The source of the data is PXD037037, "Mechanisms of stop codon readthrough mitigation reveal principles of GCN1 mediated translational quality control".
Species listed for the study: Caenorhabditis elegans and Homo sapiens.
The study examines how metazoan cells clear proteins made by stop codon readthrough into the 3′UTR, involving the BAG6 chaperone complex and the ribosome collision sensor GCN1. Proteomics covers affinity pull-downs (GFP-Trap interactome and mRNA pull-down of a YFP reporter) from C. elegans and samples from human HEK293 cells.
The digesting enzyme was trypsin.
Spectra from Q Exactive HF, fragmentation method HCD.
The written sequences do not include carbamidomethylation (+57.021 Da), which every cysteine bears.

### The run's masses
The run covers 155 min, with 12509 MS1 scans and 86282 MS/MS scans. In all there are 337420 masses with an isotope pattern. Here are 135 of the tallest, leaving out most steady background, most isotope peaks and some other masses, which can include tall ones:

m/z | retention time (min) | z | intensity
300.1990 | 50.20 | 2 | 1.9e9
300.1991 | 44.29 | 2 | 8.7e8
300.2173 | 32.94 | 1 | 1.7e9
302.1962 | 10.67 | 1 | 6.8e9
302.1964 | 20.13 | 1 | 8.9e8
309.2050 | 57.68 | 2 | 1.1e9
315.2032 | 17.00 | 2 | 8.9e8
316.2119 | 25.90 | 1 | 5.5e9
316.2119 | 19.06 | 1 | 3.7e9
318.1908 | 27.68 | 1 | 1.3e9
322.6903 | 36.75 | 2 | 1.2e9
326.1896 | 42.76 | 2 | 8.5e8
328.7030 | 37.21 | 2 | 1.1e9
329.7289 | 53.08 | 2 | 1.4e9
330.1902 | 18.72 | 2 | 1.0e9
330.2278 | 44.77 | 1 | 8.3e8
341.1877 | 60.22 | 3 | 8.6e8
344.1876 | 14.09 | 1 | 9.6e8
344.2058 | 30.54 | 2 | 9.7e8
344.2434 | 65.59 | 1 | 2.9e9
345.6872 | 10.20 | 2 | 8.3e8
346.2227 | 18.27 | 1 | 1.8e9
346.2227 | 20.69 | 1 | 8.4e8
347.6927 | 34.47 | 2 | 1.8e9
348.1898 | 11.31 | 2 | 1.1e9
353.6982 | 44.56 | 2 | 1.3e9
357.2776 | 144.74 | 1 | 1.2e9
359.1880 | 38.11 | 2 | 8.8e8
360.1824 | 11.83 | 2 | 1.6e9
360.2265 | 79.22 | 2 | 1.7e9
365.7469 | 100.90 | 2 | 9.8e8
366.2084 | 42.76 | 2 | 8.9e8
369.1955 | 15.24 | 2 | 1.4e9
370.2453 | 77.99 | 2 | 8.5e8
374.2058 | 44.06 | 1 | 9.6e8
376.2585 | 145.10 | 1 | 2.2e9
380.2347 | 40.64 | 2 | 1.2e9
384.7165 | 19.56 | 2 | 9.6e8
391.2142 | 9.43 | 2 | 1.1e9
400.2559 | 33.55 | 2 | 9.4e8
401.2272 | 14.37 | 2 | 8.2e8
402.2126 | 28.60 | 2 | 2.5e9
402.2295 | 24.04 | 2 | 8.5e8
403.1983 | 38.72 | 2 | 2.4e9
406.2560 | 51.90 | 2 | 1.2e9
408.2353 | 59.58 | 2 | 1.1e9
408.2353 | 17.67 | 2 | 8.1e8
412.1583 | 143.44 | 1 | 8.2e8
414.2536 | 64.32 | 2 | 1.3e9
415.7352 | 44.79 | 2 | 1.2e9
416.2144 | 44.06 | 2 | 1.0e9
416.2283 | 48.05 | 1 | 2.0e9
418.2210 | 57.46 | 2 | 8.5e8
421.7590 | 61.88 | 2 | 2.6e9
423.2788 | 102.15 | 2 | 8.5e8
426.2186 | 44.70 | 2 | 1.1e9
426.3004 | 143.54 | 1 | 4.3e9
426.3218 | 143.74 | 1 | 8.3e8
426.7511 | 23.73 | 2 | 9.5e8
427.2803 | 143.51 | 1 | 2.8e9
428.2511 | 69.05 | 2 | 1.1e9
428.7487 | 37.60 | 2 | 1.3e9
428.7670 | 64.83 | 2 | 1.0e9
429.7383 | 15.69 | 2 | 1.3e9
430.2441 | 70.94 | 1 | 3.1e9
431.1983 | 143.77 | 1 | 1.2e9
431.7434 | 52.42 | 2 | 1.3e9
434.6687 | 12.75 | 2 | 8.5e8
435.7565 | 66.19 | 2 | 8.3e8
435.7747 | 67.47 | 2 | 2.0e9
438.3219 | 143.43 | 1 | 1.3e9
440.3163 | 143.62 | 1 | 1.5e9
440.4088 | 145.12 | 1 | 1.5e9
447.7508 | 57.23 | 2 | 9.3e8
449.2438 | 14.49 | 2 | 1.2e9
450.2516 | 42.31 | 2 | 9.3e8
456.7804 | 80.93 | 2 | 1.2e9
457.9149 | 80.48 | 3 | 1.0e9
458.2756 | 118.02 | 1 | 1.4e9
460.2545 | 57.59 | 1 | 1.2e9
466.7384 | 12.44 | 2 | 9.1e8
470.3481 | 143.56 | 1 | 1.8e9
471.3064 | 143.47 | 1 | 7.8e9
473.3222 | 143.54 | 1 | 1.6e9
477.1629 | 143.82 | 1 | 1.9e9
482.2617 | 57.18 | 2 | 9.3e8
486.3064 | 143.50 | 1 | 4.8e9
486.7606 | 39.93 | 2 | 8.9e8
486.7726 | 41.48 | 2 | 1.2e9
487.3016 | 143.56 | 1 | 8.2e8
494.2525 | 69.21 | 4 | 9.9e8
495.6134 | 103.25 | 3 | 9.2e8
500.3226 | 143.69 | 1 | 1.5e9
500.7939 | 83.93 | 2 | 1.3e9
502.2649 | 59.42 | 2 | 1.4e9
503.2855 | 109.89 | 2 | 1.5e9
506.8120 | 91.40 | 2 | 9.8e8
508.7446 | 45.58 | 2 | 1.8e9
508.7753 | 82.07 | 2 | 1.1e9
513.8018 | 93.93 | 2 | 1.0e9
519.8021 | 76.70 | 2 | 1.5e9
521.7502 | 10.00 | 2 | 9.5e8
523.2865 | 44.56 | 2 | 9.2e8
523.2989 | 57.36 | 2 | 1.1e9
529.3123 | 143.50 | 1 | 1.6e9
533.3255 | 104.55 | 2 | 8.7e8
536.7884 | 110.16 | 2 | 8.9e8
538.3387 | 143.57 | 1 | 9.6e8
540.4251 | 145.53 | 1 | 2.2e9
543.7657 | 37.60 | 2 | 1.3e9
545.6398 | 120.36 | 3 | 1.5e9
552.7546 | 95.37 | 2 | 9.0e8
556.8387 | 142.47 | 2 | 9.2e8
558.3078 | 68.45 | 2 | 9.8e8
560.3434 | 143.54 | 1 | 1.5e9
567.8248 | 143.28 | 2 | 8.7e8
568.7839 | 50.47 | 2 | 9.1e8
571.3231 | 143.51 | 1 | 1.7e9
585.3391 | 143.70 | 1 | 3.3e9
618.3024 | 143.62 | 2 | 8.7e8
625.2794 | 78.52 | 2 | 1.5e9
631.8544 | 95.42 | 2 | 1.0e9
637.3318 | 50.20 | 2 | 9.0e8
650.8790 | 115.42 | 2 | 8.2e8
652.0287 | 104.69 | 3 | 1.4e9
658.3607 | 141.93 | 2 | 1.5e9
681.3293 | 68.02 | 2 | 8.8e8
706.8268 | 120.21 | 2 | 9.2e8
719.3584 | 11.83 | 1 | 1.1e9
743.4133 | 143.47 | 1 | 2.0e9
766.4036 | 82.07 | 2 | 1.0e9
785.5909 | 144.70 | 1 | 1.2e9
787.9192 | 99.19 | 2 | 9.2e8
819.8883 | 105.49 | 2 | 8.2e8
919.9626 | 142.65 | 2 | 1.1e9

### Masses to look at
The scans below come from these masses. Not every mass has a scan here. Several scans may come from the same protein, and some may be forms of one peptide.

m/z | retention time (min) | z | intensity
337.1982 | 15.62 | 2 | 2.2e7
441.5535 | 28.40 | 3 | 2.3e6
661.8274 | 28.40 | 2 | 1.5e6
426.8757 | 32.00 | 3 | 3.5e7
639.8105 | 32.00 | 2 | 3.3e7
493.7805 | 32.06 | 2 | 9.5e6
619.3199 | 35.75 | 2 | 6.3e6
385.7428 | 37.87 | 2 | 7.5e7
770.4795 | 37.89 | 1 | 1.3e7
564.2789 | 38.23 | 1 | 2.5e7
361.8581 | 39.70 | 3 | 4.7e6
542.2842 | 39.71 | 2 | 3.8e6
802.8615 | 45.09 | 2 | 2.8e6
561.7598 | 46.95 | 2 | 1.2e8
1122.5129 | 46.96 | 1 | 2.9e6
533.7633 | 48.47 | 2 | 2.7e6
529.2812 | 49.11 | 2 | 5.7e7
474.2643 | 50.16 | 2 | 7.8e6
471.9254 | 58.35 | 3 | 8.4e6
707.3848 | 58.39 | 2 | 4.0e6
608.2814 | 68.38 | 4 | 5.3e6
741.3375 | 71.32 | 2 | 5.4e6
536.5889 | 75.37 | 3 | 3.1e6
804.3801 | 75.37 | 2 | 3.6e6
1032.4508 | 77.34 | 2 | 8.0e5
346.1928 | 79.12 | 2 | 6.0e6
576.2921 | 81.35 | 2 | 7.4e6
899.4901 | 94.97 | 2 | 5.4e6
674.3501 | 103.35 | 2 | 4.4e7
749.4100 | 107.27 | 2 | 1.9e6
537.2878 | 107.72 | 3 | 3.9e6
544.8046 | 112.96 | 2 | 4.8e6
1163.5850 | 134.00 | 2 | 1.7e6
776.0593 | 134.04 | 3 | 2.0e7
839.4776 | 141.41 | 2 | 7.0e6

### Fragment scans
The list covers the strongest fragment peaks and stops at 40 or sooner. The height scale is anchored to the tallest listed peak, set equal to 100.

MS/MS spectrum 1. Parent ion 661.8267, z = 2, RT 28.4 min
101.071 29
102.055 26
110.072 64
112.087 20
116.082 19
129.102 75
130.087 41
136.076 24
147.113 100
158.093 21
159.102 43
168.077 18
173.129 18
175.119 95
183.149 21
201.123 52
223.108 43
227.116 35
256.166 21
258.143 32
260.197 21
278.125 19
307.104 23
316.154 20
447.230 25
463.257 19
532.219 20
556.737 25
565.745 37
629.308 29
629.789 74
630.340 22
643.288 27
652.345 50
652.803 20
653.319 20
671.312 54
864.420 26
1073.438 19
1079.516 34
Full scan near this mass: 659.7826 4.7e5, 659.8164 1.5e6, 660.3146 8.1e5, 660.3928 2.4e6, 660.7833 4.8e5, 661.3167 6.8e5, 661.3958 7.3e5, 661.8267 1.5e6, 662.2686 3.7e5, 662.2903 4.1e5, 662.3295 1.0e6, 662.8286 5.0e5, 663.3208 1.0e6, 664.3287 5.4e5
First choice: SRGASPDFTQTR, fairly confident, 90%
Assigned peaks: immonium Q = 101.071, immonium R-NH3 = 112.087, y1-NH3 = 158.093, y1 = 175.119, b2-NH3 = 227.116, y5 = 652.345, parent-NH3²⁺ = 653.319, b7 = 671.312, y7 = 864.420, y10 = 1079.516

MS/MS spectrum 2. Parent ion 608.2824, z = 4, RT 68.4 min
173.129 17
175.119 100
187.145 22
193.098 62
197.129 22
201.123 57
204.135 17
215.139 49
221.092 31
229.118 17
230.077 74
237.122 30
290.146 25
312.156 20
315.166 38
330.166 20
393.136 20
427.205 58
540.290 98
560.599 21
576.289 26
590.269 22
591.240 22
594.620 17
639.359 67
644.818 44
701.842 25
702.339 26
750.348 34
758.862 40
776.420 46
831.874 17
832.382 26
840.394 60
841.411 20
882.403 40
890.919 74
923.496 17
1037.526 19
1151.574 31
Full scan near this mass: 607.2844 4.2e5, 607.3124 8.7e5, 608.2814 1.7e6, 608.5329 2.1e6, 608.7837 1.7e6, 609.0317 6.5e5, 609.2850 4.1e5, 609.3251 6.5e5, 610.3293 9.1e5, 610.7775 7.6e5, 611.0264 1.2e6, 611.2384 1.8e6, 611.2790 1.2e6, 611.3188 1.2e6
First choice: SGYGGDITYNNHNNFHVLHDR, confident, 99%
Assigned peaks: y1 = 175.119, internal IT-CO = 187.145, internal GY-CO = 193.098, internal IT-H2O = 197.129, internal DI-CO = 201.123, internal IT = 215.139, internal GY = 221.092, internal DI = 229.118, internal GGD = 230.077, y2 = 290.146, internal DIT-H2O = 312.156, internal DIT = 330.166, y3 = 427.205, y4 = 540.290, y13³⁺ = 560.599, y9²⁺ = 576.289, y5 = 639.359, y10²⁺ = 644.818, y11²⁺ = 701.842, y11²⁺ isotope = 702.339, y12-NH3²⁺ = 750.348, y12²⁺ = 758.862, y6 = 776.420, y13-NH3²⁺ = 831.874, y13-NH3²⁺ isotope = 832.382, y13²⁺ = 840.394, y14-NH3²⁺ = 882.403, y14²⁺ = 890.919, y8 = 1037.526, y9 = 1151.574

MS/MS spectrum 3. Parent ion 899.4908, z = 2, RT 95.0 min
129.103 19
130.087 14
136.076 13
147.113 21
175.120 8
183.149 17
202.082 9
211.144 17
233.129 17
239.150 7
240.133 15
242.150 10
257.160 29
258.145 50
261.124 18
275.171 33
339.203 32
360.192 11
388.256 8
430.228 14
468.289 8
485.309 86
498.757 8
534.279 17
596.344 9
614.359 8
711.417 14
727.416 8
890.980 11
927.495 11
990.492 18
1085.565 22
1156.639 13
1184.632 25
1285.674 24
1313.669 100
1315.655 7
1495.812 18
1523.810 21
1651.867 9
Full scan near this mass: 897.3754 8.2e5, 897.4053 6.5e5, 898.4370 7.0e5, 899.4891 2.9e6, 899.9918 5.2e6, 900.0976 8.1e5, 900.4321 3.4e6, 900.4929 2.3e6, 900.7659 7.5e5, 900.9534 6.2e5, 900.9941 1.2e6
First choice: DRITLQAESAVEPLQK, confident, 99%
Assigned peaks: y1-H2O = 129.103, y1-NH3 = 130.087, y1 = 147.113, internal PL-CO = 183.149, internal PL = 211.144, internal LQ = 242.150, y2-H2O = 257.160, y2-NH3 = 258.145, y2 = 275.171, internal PLQ = 339.203, y3 = 388.256, y4-NH3 = 468.289, y4 = 485.309, b9-H2O²⁺ = 498.757, b10-H2O²⁺ = 534.279, y5-H2O = 596.344, y5 = 614.359, b6 = 727.416, parent-NH3²⁺ = 890.980, b8 = 927.495, b10 = 1085.565, a11 = 1156.639, b11 = 1184.632, a12 = 1285.674, b12 = 1313.669, a14 = 1495.812, b14 = 1523.810, b15 = 1651.867

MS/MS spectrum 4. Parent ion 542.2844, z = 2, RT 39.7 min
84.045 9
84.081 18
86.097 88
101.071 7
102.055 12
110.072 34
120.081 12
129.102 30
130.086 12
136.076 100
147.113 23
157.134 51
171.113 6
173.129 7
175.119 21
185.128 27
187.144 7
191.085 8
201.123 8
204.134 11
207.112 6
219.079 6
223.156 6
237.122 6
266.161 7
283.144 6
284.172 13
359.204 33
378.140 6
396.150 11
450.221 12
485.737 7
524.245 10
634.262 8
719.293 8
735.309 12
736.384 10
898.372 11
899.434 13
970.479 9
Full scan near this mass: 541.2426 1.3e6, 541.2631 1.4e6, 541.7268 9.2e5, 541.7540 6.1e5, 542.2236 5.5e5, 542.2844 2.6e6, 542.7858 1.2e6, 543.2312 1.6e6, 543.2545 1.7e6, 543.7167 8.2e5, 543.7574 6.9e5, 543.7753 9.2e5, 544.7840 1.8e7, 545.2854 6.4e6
First choice: IAYFNRN(+0.98)GK, fairly confident, 85%; else IAYFN(+0.98)RNGK, doubtful, 15%
The fragments leave the site open.
Assigned peaks (best match): immonium K-NH3 = 84.081, immonium L/I = 86.097, immonium F = 120.081, y1-H2O = 129.102, y1-NH3 = 130.086, immonium Y = 136.076, y1 = 147.113, a2 = 157.134, b2 = 185.128, y2 = 204.134, y7²⁺ = 450.221, y8²⁺ = 485.737, y6 = 736.384, y7 = 899.434, y8 = 970.479

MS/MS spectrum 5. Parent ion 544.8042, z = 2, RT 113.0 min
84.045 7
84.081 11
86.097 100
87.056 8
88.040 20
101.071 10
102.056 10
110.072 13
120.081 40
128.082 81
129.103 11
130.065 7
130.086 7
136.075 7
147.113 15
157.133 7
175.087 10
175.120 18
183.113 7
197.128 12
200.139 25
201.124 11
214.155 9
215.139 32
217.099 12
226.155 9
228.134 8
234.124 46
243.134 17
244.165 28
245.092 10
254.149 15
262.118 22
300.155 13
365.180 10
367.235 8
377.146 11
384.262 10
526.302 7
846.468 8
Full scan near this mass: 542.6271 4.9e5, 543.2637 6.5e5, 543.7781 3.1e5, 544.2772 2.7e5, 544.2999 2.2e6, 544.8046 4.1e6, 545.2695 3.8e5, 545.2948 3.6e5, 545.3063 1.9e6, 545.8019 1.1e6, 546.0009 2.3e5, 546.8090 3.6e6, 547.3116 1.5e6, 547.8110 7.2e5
First choice: LEGLVDAFPK, fairly confident, 90%
Assigned peaks: immonium E-H2O = 84.045, immonium K-NH3 = 84.081, immonium L/I = 86.097, immonium D = 88.040, immonium E = 102.056, immonium F = 120.081, y1-H2O = 129.103, y1-NH3 = 130.086, y1 = 147.113, a2 = 215.139, y2-H2O = 226.155, b2 = 243.134, y2 = 244.165, b3 = 300.155, y8 = 846.468

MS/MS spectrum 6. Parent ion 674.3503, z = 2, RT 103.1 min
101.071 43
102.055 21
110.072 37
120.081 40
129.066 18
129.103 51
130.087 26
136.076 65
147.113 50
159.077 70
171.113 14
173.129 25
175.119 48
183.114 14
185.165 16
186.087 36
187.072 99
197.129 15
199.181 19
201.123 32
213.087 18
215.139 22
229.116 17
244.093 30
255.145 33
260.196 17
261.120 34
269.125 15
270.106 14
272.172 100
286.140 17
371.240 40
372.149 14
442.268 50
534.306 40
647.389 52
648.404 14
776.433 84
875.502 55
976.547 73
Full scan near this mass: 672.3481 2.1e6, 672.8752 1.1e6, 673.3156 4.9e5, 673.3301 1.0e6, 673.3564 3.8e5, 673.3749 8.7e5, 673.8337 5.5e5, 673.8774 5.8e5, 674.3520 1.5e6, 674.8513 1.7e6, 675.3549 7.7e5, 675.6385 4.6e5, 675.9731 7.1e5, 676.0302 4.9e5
First choice: DAGQTVELYVPR, confident, 99%
Assigned peaks: immonium Q = 101.071, immonium E = 102.055, internal AG = 129.066, immonium Y = 136.076, a2 = 159.077, internal TV-CO = 173.129, y1 = 175.119, internal TV-H2O = 183.114, internal GQ = 186.087, b2 = 187.072, internal VP = 197.129, internal TV = 201.123, internal VE = 229.116, b3 = 244.093, y2-NH3 = 255.145, y2 = 272.172, y3 = 371.240, b4 = 372.149, y4 = 534.306, y5 = 647.389, y6 = 776.433, y7 = 875.502, y8 = 976.547

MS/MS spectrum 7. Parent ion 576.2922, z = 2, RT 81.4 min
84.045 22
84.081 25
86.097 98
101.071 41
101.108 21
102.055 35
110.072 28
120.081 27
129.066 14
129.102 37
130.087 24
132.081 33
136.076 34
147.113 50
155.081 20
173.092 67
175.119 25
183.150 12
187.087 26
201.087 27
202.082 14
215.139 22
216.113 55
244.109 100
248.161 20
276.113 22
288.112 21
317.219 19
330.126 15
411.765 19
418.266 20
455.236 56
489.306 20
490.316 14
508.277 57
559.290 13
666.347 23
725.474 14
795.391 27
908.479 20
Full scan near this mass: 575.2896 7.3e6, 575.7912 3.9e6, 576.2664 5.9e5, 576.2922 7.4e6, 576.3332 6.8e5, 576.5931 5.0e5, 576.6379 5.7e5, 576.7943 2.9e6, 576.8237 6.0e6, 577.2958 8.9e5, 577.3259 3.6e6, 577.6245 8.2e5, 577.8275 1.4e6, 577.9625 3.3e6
First choice: GWIESAPYTK, confident, 99%
Assigned peaks: immonium E-H2O = 84.045, immonium K-NH3 = 84.081, immonium L/I = 86.097, immonium K = 101.108, immonium E = 102.055, y1-H2O = 129.102, y1-NH3 = 130.087, immonium Y = 136.076, y1 = 147.113, a2 = 216.113, b2 = 244.109, y2 = 248.161, y4 = 508.277, y6 = 666.347, y7 = 795.391, y8 = 908.479

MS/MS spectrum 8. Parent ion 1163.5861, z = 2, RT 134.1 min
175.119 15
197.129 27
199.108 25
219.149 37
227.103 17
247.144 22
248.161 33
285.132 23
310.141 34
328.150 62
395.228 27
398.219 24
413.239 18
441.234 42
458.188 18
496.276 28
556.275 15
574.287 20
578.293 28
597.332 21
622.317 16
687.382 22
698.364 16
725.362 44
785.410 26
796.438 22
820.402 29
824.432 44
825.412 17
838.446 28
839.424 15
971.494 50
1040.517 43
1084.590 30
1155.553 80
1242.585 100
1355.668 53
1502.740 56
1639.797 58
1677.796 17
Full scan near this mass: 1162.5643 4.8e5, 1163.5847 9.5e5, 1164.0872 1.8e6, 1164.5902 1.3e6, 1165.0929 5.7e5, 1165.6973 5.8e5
First choice: VFPTEIHFISPSGESTTTFTK, confident, 99%
Assigned peaks: internal PT = 199.108, a2 = 219.149, b2 = 247.144, y2 = 248.161, internal HF = 285.132, internal PTE-H2O = 310.141, internal PTE = 328.150, y3 = 395.228, internal IHF = 398.219, internal PTEI = 441.234, internal PSGES = 458.188, y4 = 496.276, b5-H2O = 556.275, b5 = 574.287, internal PTEIH = 578.293, internal PTEIHF = 725.362, y7 = 785.410, a7 = 796.438, y15²⁺ = 820.402, b7 = 824.432, b8 = 971.494, y19²⁺ = 1040.517, b9 = 1084.590, y11 = 1155.553, y12 = 1242.585, y13 = 1355.668, y14 = 1502.740, y15 = 1639.797

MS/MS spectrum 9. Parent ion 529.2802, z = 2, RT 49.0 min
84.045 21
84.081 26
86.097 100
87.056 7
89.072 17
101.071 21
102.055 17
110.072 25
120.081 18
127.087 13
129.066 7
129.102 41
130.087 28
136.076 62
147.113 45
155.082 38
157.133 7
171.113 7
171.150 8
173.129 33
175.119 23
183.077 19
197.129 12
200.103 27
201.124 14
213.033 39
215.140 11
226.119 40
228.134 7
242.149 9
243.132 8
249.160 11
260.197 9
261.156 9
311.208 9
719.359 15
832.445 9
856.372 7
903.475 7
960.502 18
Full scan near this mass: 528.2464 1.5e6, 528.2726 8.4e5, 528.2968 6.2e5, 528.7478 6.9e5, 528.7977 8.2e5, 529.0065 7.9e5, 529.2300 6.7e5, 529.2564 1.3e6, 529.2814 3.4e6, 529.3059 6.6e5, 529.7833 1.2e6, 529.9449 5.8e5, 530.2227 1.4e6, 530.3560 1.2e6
First choice: PGALSEDQLK, confident, 99%
Assigned peaks: immonium E-H2O = 84.045, immonium K-NH3 = 84.081, immonium L/I = 86.097, immonium Q = 101.071, immonium E = 102.055, a2 = 127.087, y1-H2O = 129.102, y1-NH3 = 130.087, y1 = 147.113, b2 = 155.082, b3 = 226.119, internal GAL = 242.149, y2 = 260.197, y6 = 719.359, y7 = 832.445, y8 = 903.475, y9 = 960.502

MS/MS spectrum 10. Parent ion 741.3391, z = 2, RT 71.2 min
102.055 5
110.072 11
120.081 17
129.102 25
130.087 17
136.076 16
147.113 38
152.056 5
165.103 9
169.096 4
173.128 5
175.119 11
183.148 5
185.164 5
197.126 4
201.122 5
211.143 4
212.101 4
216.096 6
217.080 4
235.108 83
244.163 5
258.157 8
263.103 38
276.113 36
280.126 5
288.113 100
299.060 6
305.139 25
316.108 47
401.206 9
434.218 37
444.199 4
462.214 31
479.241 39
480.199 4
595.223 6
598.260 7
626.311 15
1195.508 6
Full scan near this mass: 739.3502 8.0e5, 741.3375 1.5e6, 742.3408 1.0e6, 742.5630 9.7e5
First choice: no peptide assigned

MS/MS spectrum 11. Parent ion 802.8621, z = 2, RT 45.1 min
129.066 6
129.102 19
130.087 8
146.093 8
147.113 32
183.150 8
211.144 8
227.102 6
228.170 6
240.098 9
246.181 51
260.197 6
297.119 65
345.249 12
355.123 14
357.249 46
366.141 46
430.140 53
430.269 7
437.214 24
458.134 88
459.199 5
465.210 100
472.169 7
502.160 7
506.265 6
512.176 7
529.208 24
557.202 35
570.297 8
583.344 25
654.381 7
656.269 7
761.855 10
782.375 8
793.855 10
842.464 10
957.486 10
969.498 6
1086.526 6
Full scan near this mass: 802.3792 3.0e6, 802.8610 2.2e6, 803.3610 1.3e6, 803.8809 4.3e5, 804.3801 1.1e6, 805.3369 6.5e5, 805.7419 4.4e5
First choice: QQDM(+15.99)EDSTAPEPLK, confident, 99%
Assigned peaks: y1-H2O = 129.102, y1-NH3 = 130.087, y1 = 147.113, b2-NH3 = 240.098, y2 = 260.197, b3-NH3 = 355.123, y3 = 357.249, b4-NH3 = 502.160, y5 = 583.344, y6 = 654.381, parent-H2O²⁺ = 793.855, y8 = 842.464, y9 = 957.486, y10 = 1086.526

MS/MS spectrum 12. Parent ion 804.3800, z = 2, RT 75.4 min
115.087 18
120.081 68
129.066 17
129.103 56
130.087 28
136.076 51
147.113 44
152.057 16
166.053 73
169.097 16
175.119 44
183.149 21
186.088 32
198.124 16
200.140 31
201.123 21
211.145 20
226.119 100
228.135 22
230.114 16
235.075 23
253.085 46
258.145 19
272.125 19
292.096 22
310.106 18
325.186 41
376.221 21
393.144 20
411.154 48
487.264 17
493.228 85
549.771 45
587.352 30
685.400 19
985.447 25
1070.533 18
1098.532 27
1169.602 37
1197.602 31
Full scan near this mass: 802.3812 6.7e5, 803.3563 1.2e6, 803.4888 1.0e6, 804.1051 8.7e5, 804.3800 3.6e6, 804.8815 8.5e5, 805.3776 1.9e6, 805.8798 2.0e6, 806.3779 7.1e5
First choice: HDRYEAVNLVTGSM(+15.99), fairly confident, 90%
Assigned peaks: immonium Y = 136.076, y1 = 166.053, y2-H2O = 235.075, y2 = 253.085, internal VTG = 258.145, y3-H2O = 292.096, y3 = 310.106, y4-H2O = 393.144, y4 = 411.154, b8²⁺ = 493.228, b9²⁺ = 549.771, b8 = 985.447, a9 = 1070.533, b9 = 1098.532, a10 = 1169.602, b10 = 1197.602

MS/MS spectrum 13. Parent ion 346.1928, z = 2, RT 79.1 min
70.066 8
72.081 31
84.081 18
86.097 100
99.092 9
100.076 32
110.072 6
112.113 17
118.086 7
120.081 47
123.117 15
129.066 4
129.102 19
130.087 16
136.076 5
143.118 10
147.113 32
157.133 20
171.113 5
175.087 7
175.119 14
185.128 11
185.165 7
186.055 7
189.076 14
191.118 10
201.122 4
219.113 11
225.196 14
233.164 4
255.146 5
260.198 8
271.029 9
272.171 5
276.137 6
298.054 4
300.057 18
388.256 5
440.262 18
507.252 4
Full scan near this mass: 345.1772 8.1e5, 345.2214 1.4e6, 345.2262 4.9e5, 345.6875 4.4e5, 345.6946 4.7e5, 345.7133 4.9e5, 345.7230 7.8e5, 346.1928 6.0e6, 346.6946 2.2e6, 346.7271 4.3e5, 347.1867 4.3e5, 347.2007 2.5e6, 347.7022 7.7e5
First choice: none found

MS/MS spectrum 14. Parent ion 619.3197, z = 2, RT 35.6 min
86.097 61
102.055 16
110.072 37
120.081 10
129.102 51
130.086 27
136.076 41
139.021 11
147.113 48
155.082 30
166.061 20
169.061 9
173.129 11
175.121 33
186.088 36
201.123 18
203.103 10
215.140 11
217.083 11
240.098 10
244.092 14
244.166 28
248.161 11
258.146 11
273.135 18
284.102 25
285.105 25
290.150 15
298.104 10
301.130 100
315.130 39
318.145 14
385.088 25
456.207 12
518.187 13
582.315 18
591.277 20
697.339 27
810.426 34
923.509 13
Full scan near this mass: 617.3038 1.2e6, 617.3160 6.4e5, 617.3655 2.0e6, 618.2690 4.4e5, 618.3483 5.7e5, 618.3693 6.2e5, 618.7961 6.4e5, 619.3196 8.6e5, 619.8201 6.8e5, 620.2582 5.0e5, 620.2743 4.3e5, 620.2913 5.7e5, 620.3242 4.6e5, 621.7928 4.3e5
First choice: GEQLLMYDLR, tentative, 55%; else something else, tentative, 45%
Assigned peaks: immonium L/I = 86.097, immonium E = 102.055, immonium Y = 136.076, b2-H2O = 169.061, y1 = 175.121, b3-NH3 = 298.104, b3 = 315.130, y5 = 697.339, y6 = 810.426, y7 = 923.509

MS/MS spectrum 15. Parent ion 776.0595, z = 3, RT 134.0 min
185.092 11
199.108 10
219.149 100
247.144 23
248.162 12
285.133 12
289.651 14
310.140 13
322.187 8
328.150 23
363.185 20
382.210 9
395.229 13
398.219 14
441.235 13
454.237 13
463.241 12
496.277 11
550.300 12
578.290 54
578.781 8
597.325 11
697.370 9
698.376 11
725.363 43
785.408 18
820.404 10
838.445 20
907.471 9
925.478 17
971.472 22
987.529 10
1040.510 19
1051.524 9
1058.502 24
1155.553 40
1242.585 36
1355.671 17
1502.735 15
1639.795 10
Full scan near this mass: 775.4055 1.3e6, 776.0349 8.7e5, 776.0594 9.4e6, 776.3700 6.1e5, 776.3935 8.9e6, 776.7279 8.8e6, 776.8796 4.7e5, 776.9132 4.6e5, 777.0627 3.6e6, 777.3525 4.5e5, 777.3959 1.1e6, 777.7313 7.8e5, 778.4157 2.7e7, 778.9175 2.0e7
Same neutral mass as scan 8, at another charge and at about the same time. Shared peaks include scan 8's y7, y11, y12, y13, y14, y15, y15²⁺ and y19²⁺.
First choice: VFPTEIHFISPSGESTTTFTK, confident, 99%
Assigned peaks: internal SP = 185.092, internal PT = 199.108, a2 = 219.149, b2 = 247.144, y2 = 248.162, internal HF = 285.133, internal PTE-H2O = 310.140, internal PTE = 328.150, y3 = 395.229, internal IHF = 398.219, internal PTEI = 441.235, y4 = 496.277, internal PTEIH = 578.290, y5 = 597.325, y6 = 698.376, internal PTEIHF = 725.363, y7 = 785.408, y15²⁺ = 820.404, y9 = 971.472, y19²⁺ = 1040.510, y10 = 1058.502, y11 = 1155.553, y12 = 1242.585, y13 = 1355.671, y14 = 1502.735, y15 = 1639.795

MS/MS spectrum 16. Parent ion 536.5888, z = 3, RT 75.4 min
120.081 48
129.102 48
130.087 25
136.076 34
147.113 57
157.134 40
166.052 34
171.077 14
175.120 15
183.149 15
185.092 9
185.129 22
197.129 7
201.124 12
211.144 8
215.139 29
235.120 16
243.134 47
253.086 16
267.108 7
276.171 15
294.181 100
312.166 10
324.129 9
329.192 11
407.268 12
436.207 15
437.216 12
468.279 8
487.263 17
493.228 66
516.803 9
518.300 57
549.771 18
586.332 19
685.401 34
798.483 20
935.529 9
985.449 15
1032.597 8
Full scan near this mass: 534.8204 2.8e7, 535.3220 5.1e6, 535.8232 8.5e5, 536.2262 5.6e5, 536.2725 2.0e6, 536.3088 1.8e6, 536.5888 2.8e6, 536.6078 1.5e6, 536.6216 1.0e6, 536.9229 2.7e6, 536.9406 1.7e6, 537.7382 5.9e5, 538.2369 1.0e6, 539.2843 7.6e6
Same neutral mass as scan 12, at another charge and at about the same time. Recurring here: scan 12's b8, b8²⁺, b9²⁺, y1 and y2.
First choice: HDRYEAVNLVTGSM(+15.99), leaning, 80%; else something else, doubtful, 20%
Assigned peaks: immonium Y = 136.076, y1 = 166.052, y2 = 253.086, b7²⁺ = 436.207, b8²⁺ = 493.228, b9²⁺ = 549.771, b8 = 985.449

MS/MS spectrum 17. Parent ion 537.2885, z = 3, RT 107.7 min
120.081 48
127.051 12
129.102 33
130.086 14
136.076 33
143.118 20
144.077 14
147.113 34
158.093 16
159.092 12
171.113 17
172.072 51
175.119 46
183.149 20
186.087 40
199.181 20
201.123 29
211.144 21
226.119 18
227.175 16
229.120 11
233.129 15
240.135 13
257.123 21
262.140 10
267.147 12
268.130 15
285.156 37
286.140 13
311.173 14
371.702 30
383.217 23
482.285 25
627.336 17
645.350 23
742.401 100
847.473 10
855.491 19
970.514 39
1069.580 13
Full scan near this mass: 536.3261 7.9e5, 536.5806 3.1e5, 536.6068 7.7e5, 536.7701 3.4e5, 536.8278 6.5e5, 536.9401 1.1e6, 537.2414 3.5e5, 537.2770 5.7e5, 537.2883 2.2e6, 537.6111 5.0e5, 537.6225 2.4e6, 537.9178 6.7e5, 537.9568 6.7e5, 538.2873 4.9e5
First choice: NGLANAVDLPYVAHR, confident, 99%
Assigned peaks: immonium Y = 136.076, internal GL-CO = 143.118, a2 = 144.077, y1-NH3 = 158.093, internal GL = 171.113, b2 = 172.072, y1 = 175.119, internal LP-CO = 183.149, internal AN = 186.087, internal DL-CO = 201.123, internal LP = 211.144, internal DL = 229.120, y4-NH3²⁺ = 233.129, internal ANA = 257.123, b3-H2O = 267.147, b3-NH3 = 268.130, b3 = 285.156, internal AVD = 286.140, y6²⁺ = 371.702, y3 = 383.217, y4 = 482.285, y5 = 645.350, y6 = 742.401, y7 = 855.491, y8 = 970.514, y9 = 1069.580

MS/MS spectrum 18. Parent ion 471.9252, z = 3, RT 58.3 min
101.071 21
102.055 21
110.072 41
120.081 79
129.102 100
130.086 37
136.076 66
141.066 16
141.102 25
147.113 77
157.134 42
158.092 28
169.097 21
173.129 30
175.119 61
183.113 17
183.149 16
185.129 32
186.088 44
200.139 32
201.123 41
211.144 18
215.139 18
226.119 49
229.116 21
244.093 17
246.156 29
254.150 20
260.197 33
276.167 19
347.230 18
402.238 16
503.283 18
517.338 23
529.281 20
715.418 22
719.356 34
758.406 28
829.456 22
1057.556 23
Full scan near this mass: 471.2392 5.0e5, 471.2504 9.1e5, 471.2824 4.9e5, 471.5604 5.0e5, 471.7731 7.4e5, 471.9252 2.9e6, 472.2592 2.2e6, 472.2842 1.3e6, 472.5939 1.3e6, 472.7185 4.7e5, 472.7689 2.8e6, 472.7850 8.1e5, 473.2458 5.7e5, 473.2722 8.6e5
Relative to scan 9, the neutral mass is about 356.21 Da heavier. The peaks in common include that scan's y1, y2 and y6.
First choice: IDKPGALSEDQLK, confident, 99%
Assigned peaks: immonium Q = 101.071, immonium E = 102.055, y1-H2O = 129.102, y1-NH3 = 130.086, y1 = 147.113, a2 = 201.123, internal PGA = 226.119, b2 = 229.116, y2 = 260.197, y4 = 503.283, y10²⁺ = 529.281, y6 = 719.356, y10 = 1057.556

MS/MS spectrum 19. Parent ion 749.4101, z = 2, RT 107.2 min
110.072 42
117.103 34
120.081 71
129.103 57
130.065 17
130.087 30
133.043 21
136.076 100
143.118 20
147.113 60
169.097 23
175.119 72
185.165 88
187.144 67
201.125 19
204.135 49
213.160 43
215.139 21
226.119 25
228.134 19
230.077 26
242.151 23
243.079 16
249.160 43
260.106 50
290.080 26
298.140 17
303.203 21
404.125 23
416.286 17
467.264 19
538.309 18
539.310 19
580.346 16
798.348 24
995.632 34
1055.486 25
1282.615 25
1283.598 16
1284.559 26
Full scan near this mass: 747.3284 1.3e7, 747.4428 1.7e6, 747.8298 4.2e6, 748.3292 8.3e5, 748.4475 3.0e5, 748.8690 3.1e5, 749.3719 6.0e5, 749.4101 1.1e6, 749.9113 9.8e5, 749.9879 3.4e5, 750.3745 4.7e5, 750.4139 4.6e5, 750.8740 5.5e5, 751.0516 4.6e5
First choice: VCENPQIQILVGK, confident, 99%
Assigned peaks: y1-H2O = 129.103, y1-NH3 = 130.087, immonium C(cam) = 133.043, y1 = 147.113, y2 = 204.135, b2 = 260.106, y3 = 303.203, y4 = 416.286, y9 = 995.632

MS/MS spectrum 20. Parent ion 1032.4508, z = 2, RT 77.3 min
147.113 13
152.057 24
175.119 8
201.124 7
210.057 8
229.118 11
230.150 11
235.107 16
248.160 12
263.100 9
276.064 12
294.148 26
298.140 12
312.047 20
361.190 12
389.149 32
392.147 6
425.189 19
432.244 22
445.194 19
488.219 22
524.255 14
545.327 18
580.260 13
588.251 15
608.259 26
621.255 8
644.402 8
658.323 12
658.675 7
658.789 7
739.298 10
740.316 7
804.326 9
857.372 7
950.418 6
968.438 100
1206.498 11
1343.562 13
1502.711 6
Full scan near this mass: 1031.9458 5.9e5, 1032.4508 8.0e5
First choice: DFETGAVHNIENEDDETK at M+1, fairly confident, 90%
Assigned peaks: y1 = 147.113, y2-H2O = 230.150, a2 = 235.107, y2 = 248.160, b2 = 263.100, b3 = 392.147, b6 = 621.255, b8 = 857.372, y10 = 1206.498, y11 = 1343.562

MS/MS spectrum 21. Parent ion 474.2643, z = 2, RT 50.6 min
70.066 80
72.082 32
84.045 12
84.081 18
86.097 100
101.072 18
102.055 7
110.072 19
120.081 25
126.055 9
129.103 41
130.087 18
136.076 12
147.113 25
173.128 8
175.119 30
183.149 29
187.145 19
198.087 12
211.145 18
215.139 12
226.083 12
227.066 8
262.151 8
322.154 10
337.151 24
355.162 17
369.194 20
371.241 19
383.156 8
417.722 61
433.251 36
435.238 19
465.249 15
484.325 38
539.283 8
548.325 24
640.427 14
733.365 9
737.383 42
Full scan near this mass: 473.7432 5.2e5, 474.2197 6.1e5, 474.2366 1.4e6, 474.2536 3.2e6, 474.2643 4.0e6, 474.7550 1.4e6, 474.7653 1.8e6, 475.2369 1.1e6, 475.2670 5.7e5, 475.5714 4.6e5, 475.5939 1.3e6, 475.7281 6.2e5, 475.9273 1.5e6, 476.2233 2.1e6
First choice: IPPTFSASK, confident, 98%
Assigned peaks: immonium P = 70.066, immonium K-NH3 = 84.081, immonium L/I = 86.097, immonium F = 120.081, y1-H2O = 129.103, y1-NH3 = 130.087, y1 = 147.113, a2 = 183.149, b2 = 211.145, y7²⁺ = 369.194, y8²⁺ = 417.722, y5 = 539.283, y7 = 737.383

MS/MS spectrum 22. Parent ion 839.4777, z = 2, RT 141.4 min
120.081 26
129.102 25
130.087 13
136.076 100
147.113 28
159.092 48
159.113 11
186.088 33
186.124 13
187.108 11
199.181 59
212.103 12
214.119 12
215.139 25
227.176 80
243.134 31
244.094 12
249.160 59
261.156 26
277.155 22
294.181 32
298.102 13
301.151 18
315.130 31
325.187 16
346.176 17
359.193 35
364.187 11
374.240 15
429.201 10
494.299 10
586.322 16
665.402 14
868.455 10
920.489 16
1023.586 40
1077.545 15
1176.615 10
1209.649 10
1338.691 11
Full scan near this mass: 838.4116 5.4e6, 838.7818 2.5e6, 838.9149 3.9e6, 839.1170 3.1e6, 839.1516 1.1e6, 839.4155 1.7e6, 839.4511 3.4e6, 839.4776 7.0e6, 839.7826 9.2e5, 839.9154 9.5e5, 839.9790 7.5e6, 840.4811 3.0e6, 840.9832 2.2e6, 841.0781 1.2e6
First choice: LLIEADPNIINLPDK, confident, 99%
Assigned peaks: y1-H2O = 129.102, y1-NH3 = 130.087, y1 = 147.113, a2 = 199.181, b2 = 227.176, internal PNI = 325.187, y3 = 359.193, internal IEAD = 429.201, y5 = 586.322, internal PNIINL = 665.402, y9 = 1023.586, y11 = 1209.649, y12 = 1338.691

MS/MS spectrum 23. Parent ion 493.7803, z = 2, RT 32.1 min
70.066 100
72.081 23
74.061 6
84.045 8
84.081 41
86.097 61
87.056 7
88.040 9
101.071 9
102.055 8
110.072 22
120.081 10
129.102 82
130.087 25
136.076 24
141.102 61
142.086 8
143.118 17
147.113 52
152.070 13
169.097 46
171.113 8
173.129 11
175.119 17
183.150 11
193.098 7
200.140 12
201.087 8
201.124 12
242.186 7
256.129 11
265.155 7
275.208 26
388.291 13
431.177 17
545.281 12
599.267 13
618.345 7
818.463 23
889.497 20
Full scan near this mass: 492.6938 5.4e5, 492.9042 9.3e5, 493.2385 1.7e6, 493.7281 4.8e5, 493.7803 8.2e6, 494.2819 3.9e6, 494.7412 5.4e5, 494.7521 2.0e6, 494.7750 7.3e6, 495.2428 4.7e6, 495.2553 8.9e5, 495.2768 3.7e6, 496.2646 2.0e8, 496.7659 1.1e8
First choice: unassigned

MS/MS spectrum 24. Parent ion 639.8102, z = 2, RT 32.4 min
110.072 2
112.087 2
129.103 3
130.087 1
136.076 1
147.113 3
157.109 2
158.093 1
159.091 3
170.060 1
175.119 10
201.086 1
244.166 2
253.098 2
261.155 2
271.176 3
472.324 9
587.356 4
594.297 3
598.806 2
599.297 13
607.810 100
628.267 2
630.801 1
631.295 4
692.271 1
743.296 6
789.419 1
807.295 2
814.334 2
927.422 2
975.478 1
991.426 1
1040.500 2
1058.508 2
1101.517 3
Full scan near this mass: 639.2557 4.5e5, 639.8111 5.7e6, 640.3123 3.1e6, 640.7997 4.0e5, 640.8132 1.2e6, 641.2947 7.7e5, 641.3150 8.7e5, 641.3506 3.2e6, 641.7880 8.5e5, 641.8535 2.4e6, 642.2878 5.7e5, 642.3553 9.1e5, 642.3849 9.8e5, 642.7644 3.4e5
First choice: RM(+15.99)GESDDAILR, confident, 99%
Assigned peaks: immonium R-NH3 = 112.087, y1-H2O = 157.109, y1-NH3 = 158.093, y1 = 175.119, y2-NH3 = 271.176, y4 = 472.324, y5 = 587.356, parent-CH4SO²⁺ = 607.810, b6-CH4SO = 628.267, parent-H2O²⁺ = 630.801, parent-NH3²⁺ = 631.295, b6 = 692.271, b7-CH4SO = 743.296, y7 = 789.419, b7 = 807.295, b8-CH4SO = 814.334, b9-CH4SO = 927.422, y9 = 975.478, b9 = 991.426, b10-CH4SO = 1040.500

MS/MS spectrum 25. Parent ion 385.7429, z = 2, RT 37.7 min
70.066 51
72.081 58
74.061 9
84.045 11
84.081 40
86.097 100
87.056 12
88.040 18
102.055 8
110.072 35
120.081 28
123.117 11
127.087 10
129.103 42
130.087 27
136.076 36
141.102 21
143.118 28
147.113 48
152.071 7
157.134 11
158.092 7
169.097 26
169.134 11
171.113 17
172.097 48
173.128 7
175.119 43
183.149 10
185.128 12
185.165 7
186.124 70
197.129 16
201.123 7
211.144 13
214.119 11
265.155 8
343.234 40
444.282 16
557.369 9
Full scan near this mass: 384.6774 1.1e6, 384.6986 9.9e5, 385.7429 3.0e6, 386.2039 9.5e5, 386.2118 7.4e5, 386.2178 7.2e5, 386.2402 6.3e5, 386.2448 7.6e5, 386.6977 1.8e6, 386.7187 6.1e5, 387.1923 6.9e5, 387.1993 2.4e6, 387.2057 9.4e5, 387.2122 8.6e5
First choice: NVITPVK, fairly confident, 90%
Assigned peaks: immonium P = 70.066, immonium V = 72.081, immonium T = 74.061, immonium K-NH3 = 84.081, immonium L/I = 86.097, a1 = 87.056, y1-H2O = 129.103, y1-NH3 = 130.087, y1 = 147.113, internal PV-CO = 169.134, a2 = 186.124, internal PV = 197.129, b2 = 214.119, y3 = 343.234, y4 = 444.282, y5 = 557.369

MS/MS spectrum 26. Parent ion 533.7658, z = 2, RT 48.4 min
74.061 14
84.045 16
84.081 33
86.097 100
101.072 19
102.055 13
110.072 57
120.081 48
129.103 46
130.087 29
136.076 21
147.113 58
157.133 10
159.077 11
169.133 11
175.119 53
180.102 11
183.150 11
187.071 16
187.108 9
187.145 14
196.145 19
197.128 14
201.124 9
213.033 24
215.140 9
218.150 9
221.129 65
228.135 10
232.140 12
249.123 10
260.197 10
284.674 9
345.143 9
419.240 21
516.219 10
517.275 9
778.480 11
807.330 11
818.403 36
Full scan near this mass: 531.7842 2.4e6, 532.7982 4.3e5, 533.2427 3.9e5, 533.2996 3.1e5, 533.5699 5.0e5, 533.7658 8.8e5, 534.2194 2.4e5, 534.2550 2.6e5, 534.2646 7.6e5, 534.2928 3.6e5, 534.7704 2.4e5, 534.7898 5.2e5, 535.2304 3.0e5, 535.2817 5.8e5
First choice: TFSEQIEGR, fairly confident, 85%; else something else, doubtful, 15%
Assigned peaks: a1 = 74.061, immonium E-H2O = 84.045, immonium L/I = 86.097, immonium Q = 101.072, immonium E = 102.055, immonium F = 120.081, y1 = 175.119, a2 = 221.129, y2 = 232.140, b2 = 249.123, internal SEQ = 345.143, y7 = 818.403

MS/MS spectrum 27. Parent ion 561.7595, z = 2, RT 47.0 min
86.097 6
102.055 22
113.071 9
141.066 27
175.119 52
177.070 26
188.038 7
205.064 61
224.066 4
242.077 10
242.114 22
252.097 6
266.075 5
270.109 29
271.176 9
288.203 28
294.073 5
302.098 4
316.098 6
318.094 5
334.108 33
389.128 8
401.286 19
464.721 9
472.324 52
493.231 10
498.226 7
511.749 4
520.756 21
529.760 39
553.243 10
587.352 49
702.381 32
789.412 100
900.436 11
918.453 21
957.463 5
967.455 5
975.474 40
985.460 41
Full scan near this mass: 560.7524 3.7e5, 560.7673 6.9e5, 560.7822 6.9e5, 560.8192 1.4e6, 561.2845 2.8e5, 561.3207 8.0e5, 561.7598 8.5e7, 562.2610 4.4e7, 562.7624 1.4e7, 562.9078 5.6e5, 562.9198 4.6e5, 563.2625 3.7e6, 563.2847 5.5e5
Against scan 24, this peptide measures about 156.10 Da lighter. Recurring here: scan 24's y1, y4, y5, y7 and y9.
First choice: M(+15.99)GESDDAILR, confident, 99%
Assigned peaks: immonium L/I = 86.097, immonium E = 102.055, b2-CH4SO = 141.066, y1 = 175.119, a2 = 177.070, b2 = 205.064, b3-CH4SO = 270.109, y2-NH3 = 271.176, y2 = 288.203, internal DDA = 302.098, b3-H2O = 316.098, internal SDD = 318.094, b3 = 334.108, internal GESD = 389.128, y3 = 401.286, y4 = 472.324, parent-CH4SO²⁺ = 529.760, parent-NH3²⁺ = 553.243, y5 = 587.352, y6 = 702.381, y7 = 789.412, y8-H2O = 900.436, y8 = 918.453, y9-H2O = 957.463, y9 = 975.474

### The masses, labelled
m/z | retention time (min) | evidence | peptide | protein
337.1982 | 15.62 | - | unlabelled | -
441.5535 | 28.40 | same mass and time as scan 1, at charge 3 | SRGASPDFTQTR | DUF1525 domain-containing protein (Q18943)
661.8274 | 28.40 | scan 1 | SRGASPDFTQTR | DUF1525 domain-containing protein (Q18943)
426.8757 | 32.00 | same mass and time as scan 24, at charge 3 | RM(+15.99)GESDDAILR | rps-21
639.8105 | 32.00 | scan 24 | RM(+15.99)GESDDAILR | rps-21
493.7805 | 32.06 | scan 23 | unlabelled | -
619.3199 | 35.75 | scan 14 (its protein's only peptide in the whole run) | GEQLLMYDLR (uncertain) | lrp-2, if the peptide is right (rests on one peptide)
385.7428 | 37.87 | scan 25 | NVITPVK | Pept_C1 domain-containing protein (Q21810)
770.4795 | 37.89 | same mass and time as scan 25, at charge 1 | NVITPVK | Pept_C1 domain-containing protein (Q21810)
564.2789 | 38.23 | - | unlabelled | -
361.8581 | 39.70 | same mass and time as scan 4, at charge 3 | IAYFNRN(+0.98)GK (site uncertain) | DUF1525 domain-containing protein (Q18943)
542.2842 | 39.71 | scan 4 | IAYFNRN(+0.98)GK (site uncertain) | DUF1525 domain-containing protein (Q18943)
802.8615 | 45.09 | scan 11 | QQDM(+15.99)EDSTAPEPLK | mrpl-28
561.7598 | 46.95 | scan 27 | M(+15.99)GESDDAILR | rps-21
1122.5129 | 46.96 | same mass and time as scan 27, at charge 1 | M(+15.99)GESDDAILR | rps-21
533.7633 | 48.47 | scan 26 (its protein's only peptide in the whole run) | TFSEQIEGR | 5'-nucleotidase (Q95ZJ9) (rests on one peptide)
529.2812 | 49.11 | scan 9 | PGALSEDQLK | sar-1
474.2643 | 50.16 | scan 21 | IPPTFSASK | B0416.5
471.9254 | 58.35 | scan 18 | IDKPGALSEDQLK | sar-1
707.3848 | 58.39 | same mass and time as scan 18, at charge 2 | IDKPGALSEDQLK | sar-1
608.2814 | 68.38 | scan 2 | SGYGGDITYNNHNNFHVLHDR | DUF1525 domain-containing protein (Q18943)
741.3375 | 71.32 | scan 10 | unlabelled | -
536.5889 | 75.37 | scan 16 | HDRYEAVNLVTGSM(+15.99) (uncertain) | DUF1525 domain-containing protein (Q18943), if the peptide is right
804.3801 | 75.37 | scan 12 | HDRYEAVNLVTGSM(+15.99) | DUF1525 domain-containing protein (Q18943)
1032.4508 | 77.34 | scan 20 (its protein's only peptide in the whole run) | DFETGAVHNIENEDDETK at M+1 | tag-273 (rests on one peptide)
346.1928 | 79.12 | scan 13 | unlabelled | -
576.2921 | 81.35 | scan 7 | GWIESAPYTK | mrpl-28
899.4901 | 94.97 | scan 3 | DRITLQAESAVEPLQK | B0416.5
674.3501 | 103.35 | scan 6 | DAGQTVELYVPR | rps-21
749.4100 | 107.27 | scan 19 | VCENPQIQILVGK | DUF1525 domain-containing protein (Q18943)
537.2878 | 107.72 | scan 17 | NGLANAVDLPYVAHR | Pept_C1 domain-containing protein (Q21810)
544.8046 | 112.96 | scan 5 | LEGLVDAFPK | copd-1
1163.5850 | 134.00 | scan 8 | VFPTEIHFISPSGESTTTFTK | pud-1.2
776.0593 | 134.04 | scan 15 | VFPTEIHFISPSGESTTTFTK | pud-1.2
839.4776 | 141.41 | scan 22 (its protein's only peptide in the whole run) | LLIEADPNIINLPDK | 26S proteasome non-ATPase regulatory subunit 10 (C0Z1Y9) (rests on one peptide)

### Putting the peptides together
- Scans 1, 2, 4, 12 and 19: 5 peptides of DUF1525 domain-containing protein (d1054.10, Q18943). These scans cover residues 18-38, 80-88, 94-118 and 139-152 of its 188 residues. Scan 16 may belong here too.
- Scans 3 and 21: 2 peptides of Uncharacterized protein B0416.5 (B0416.5, Q11073). These scans cover residues 236-244 and 491-506 of its 507 residues.
- Scans 6, 24 and 27: 3 peptides of Small ribosomal subunit protein eS21 (rps-21, P49197). These scans cover residues 4-15 and 62-72 of its 88 residues.
- Scans 7 and 11: 2 peptides of Large ribosomal subunit protein bL28m (mrpl-28, O76606). These scans cover residues 111-120 and 241-254 of its 310 residues.
- Scans 9 and 18: 2 peptides of Small COPII coat GTPase SAR1 (sar-1, Q23445). These scans cover residues 132-144 of its 193 residues.
- Scans 17 and 25: 2 peptides of Pept_C1 domain-containing protein (CELE_R07E3.1, Q21810). These scans cover residues 196-202 and 263-277 of its 402 residues.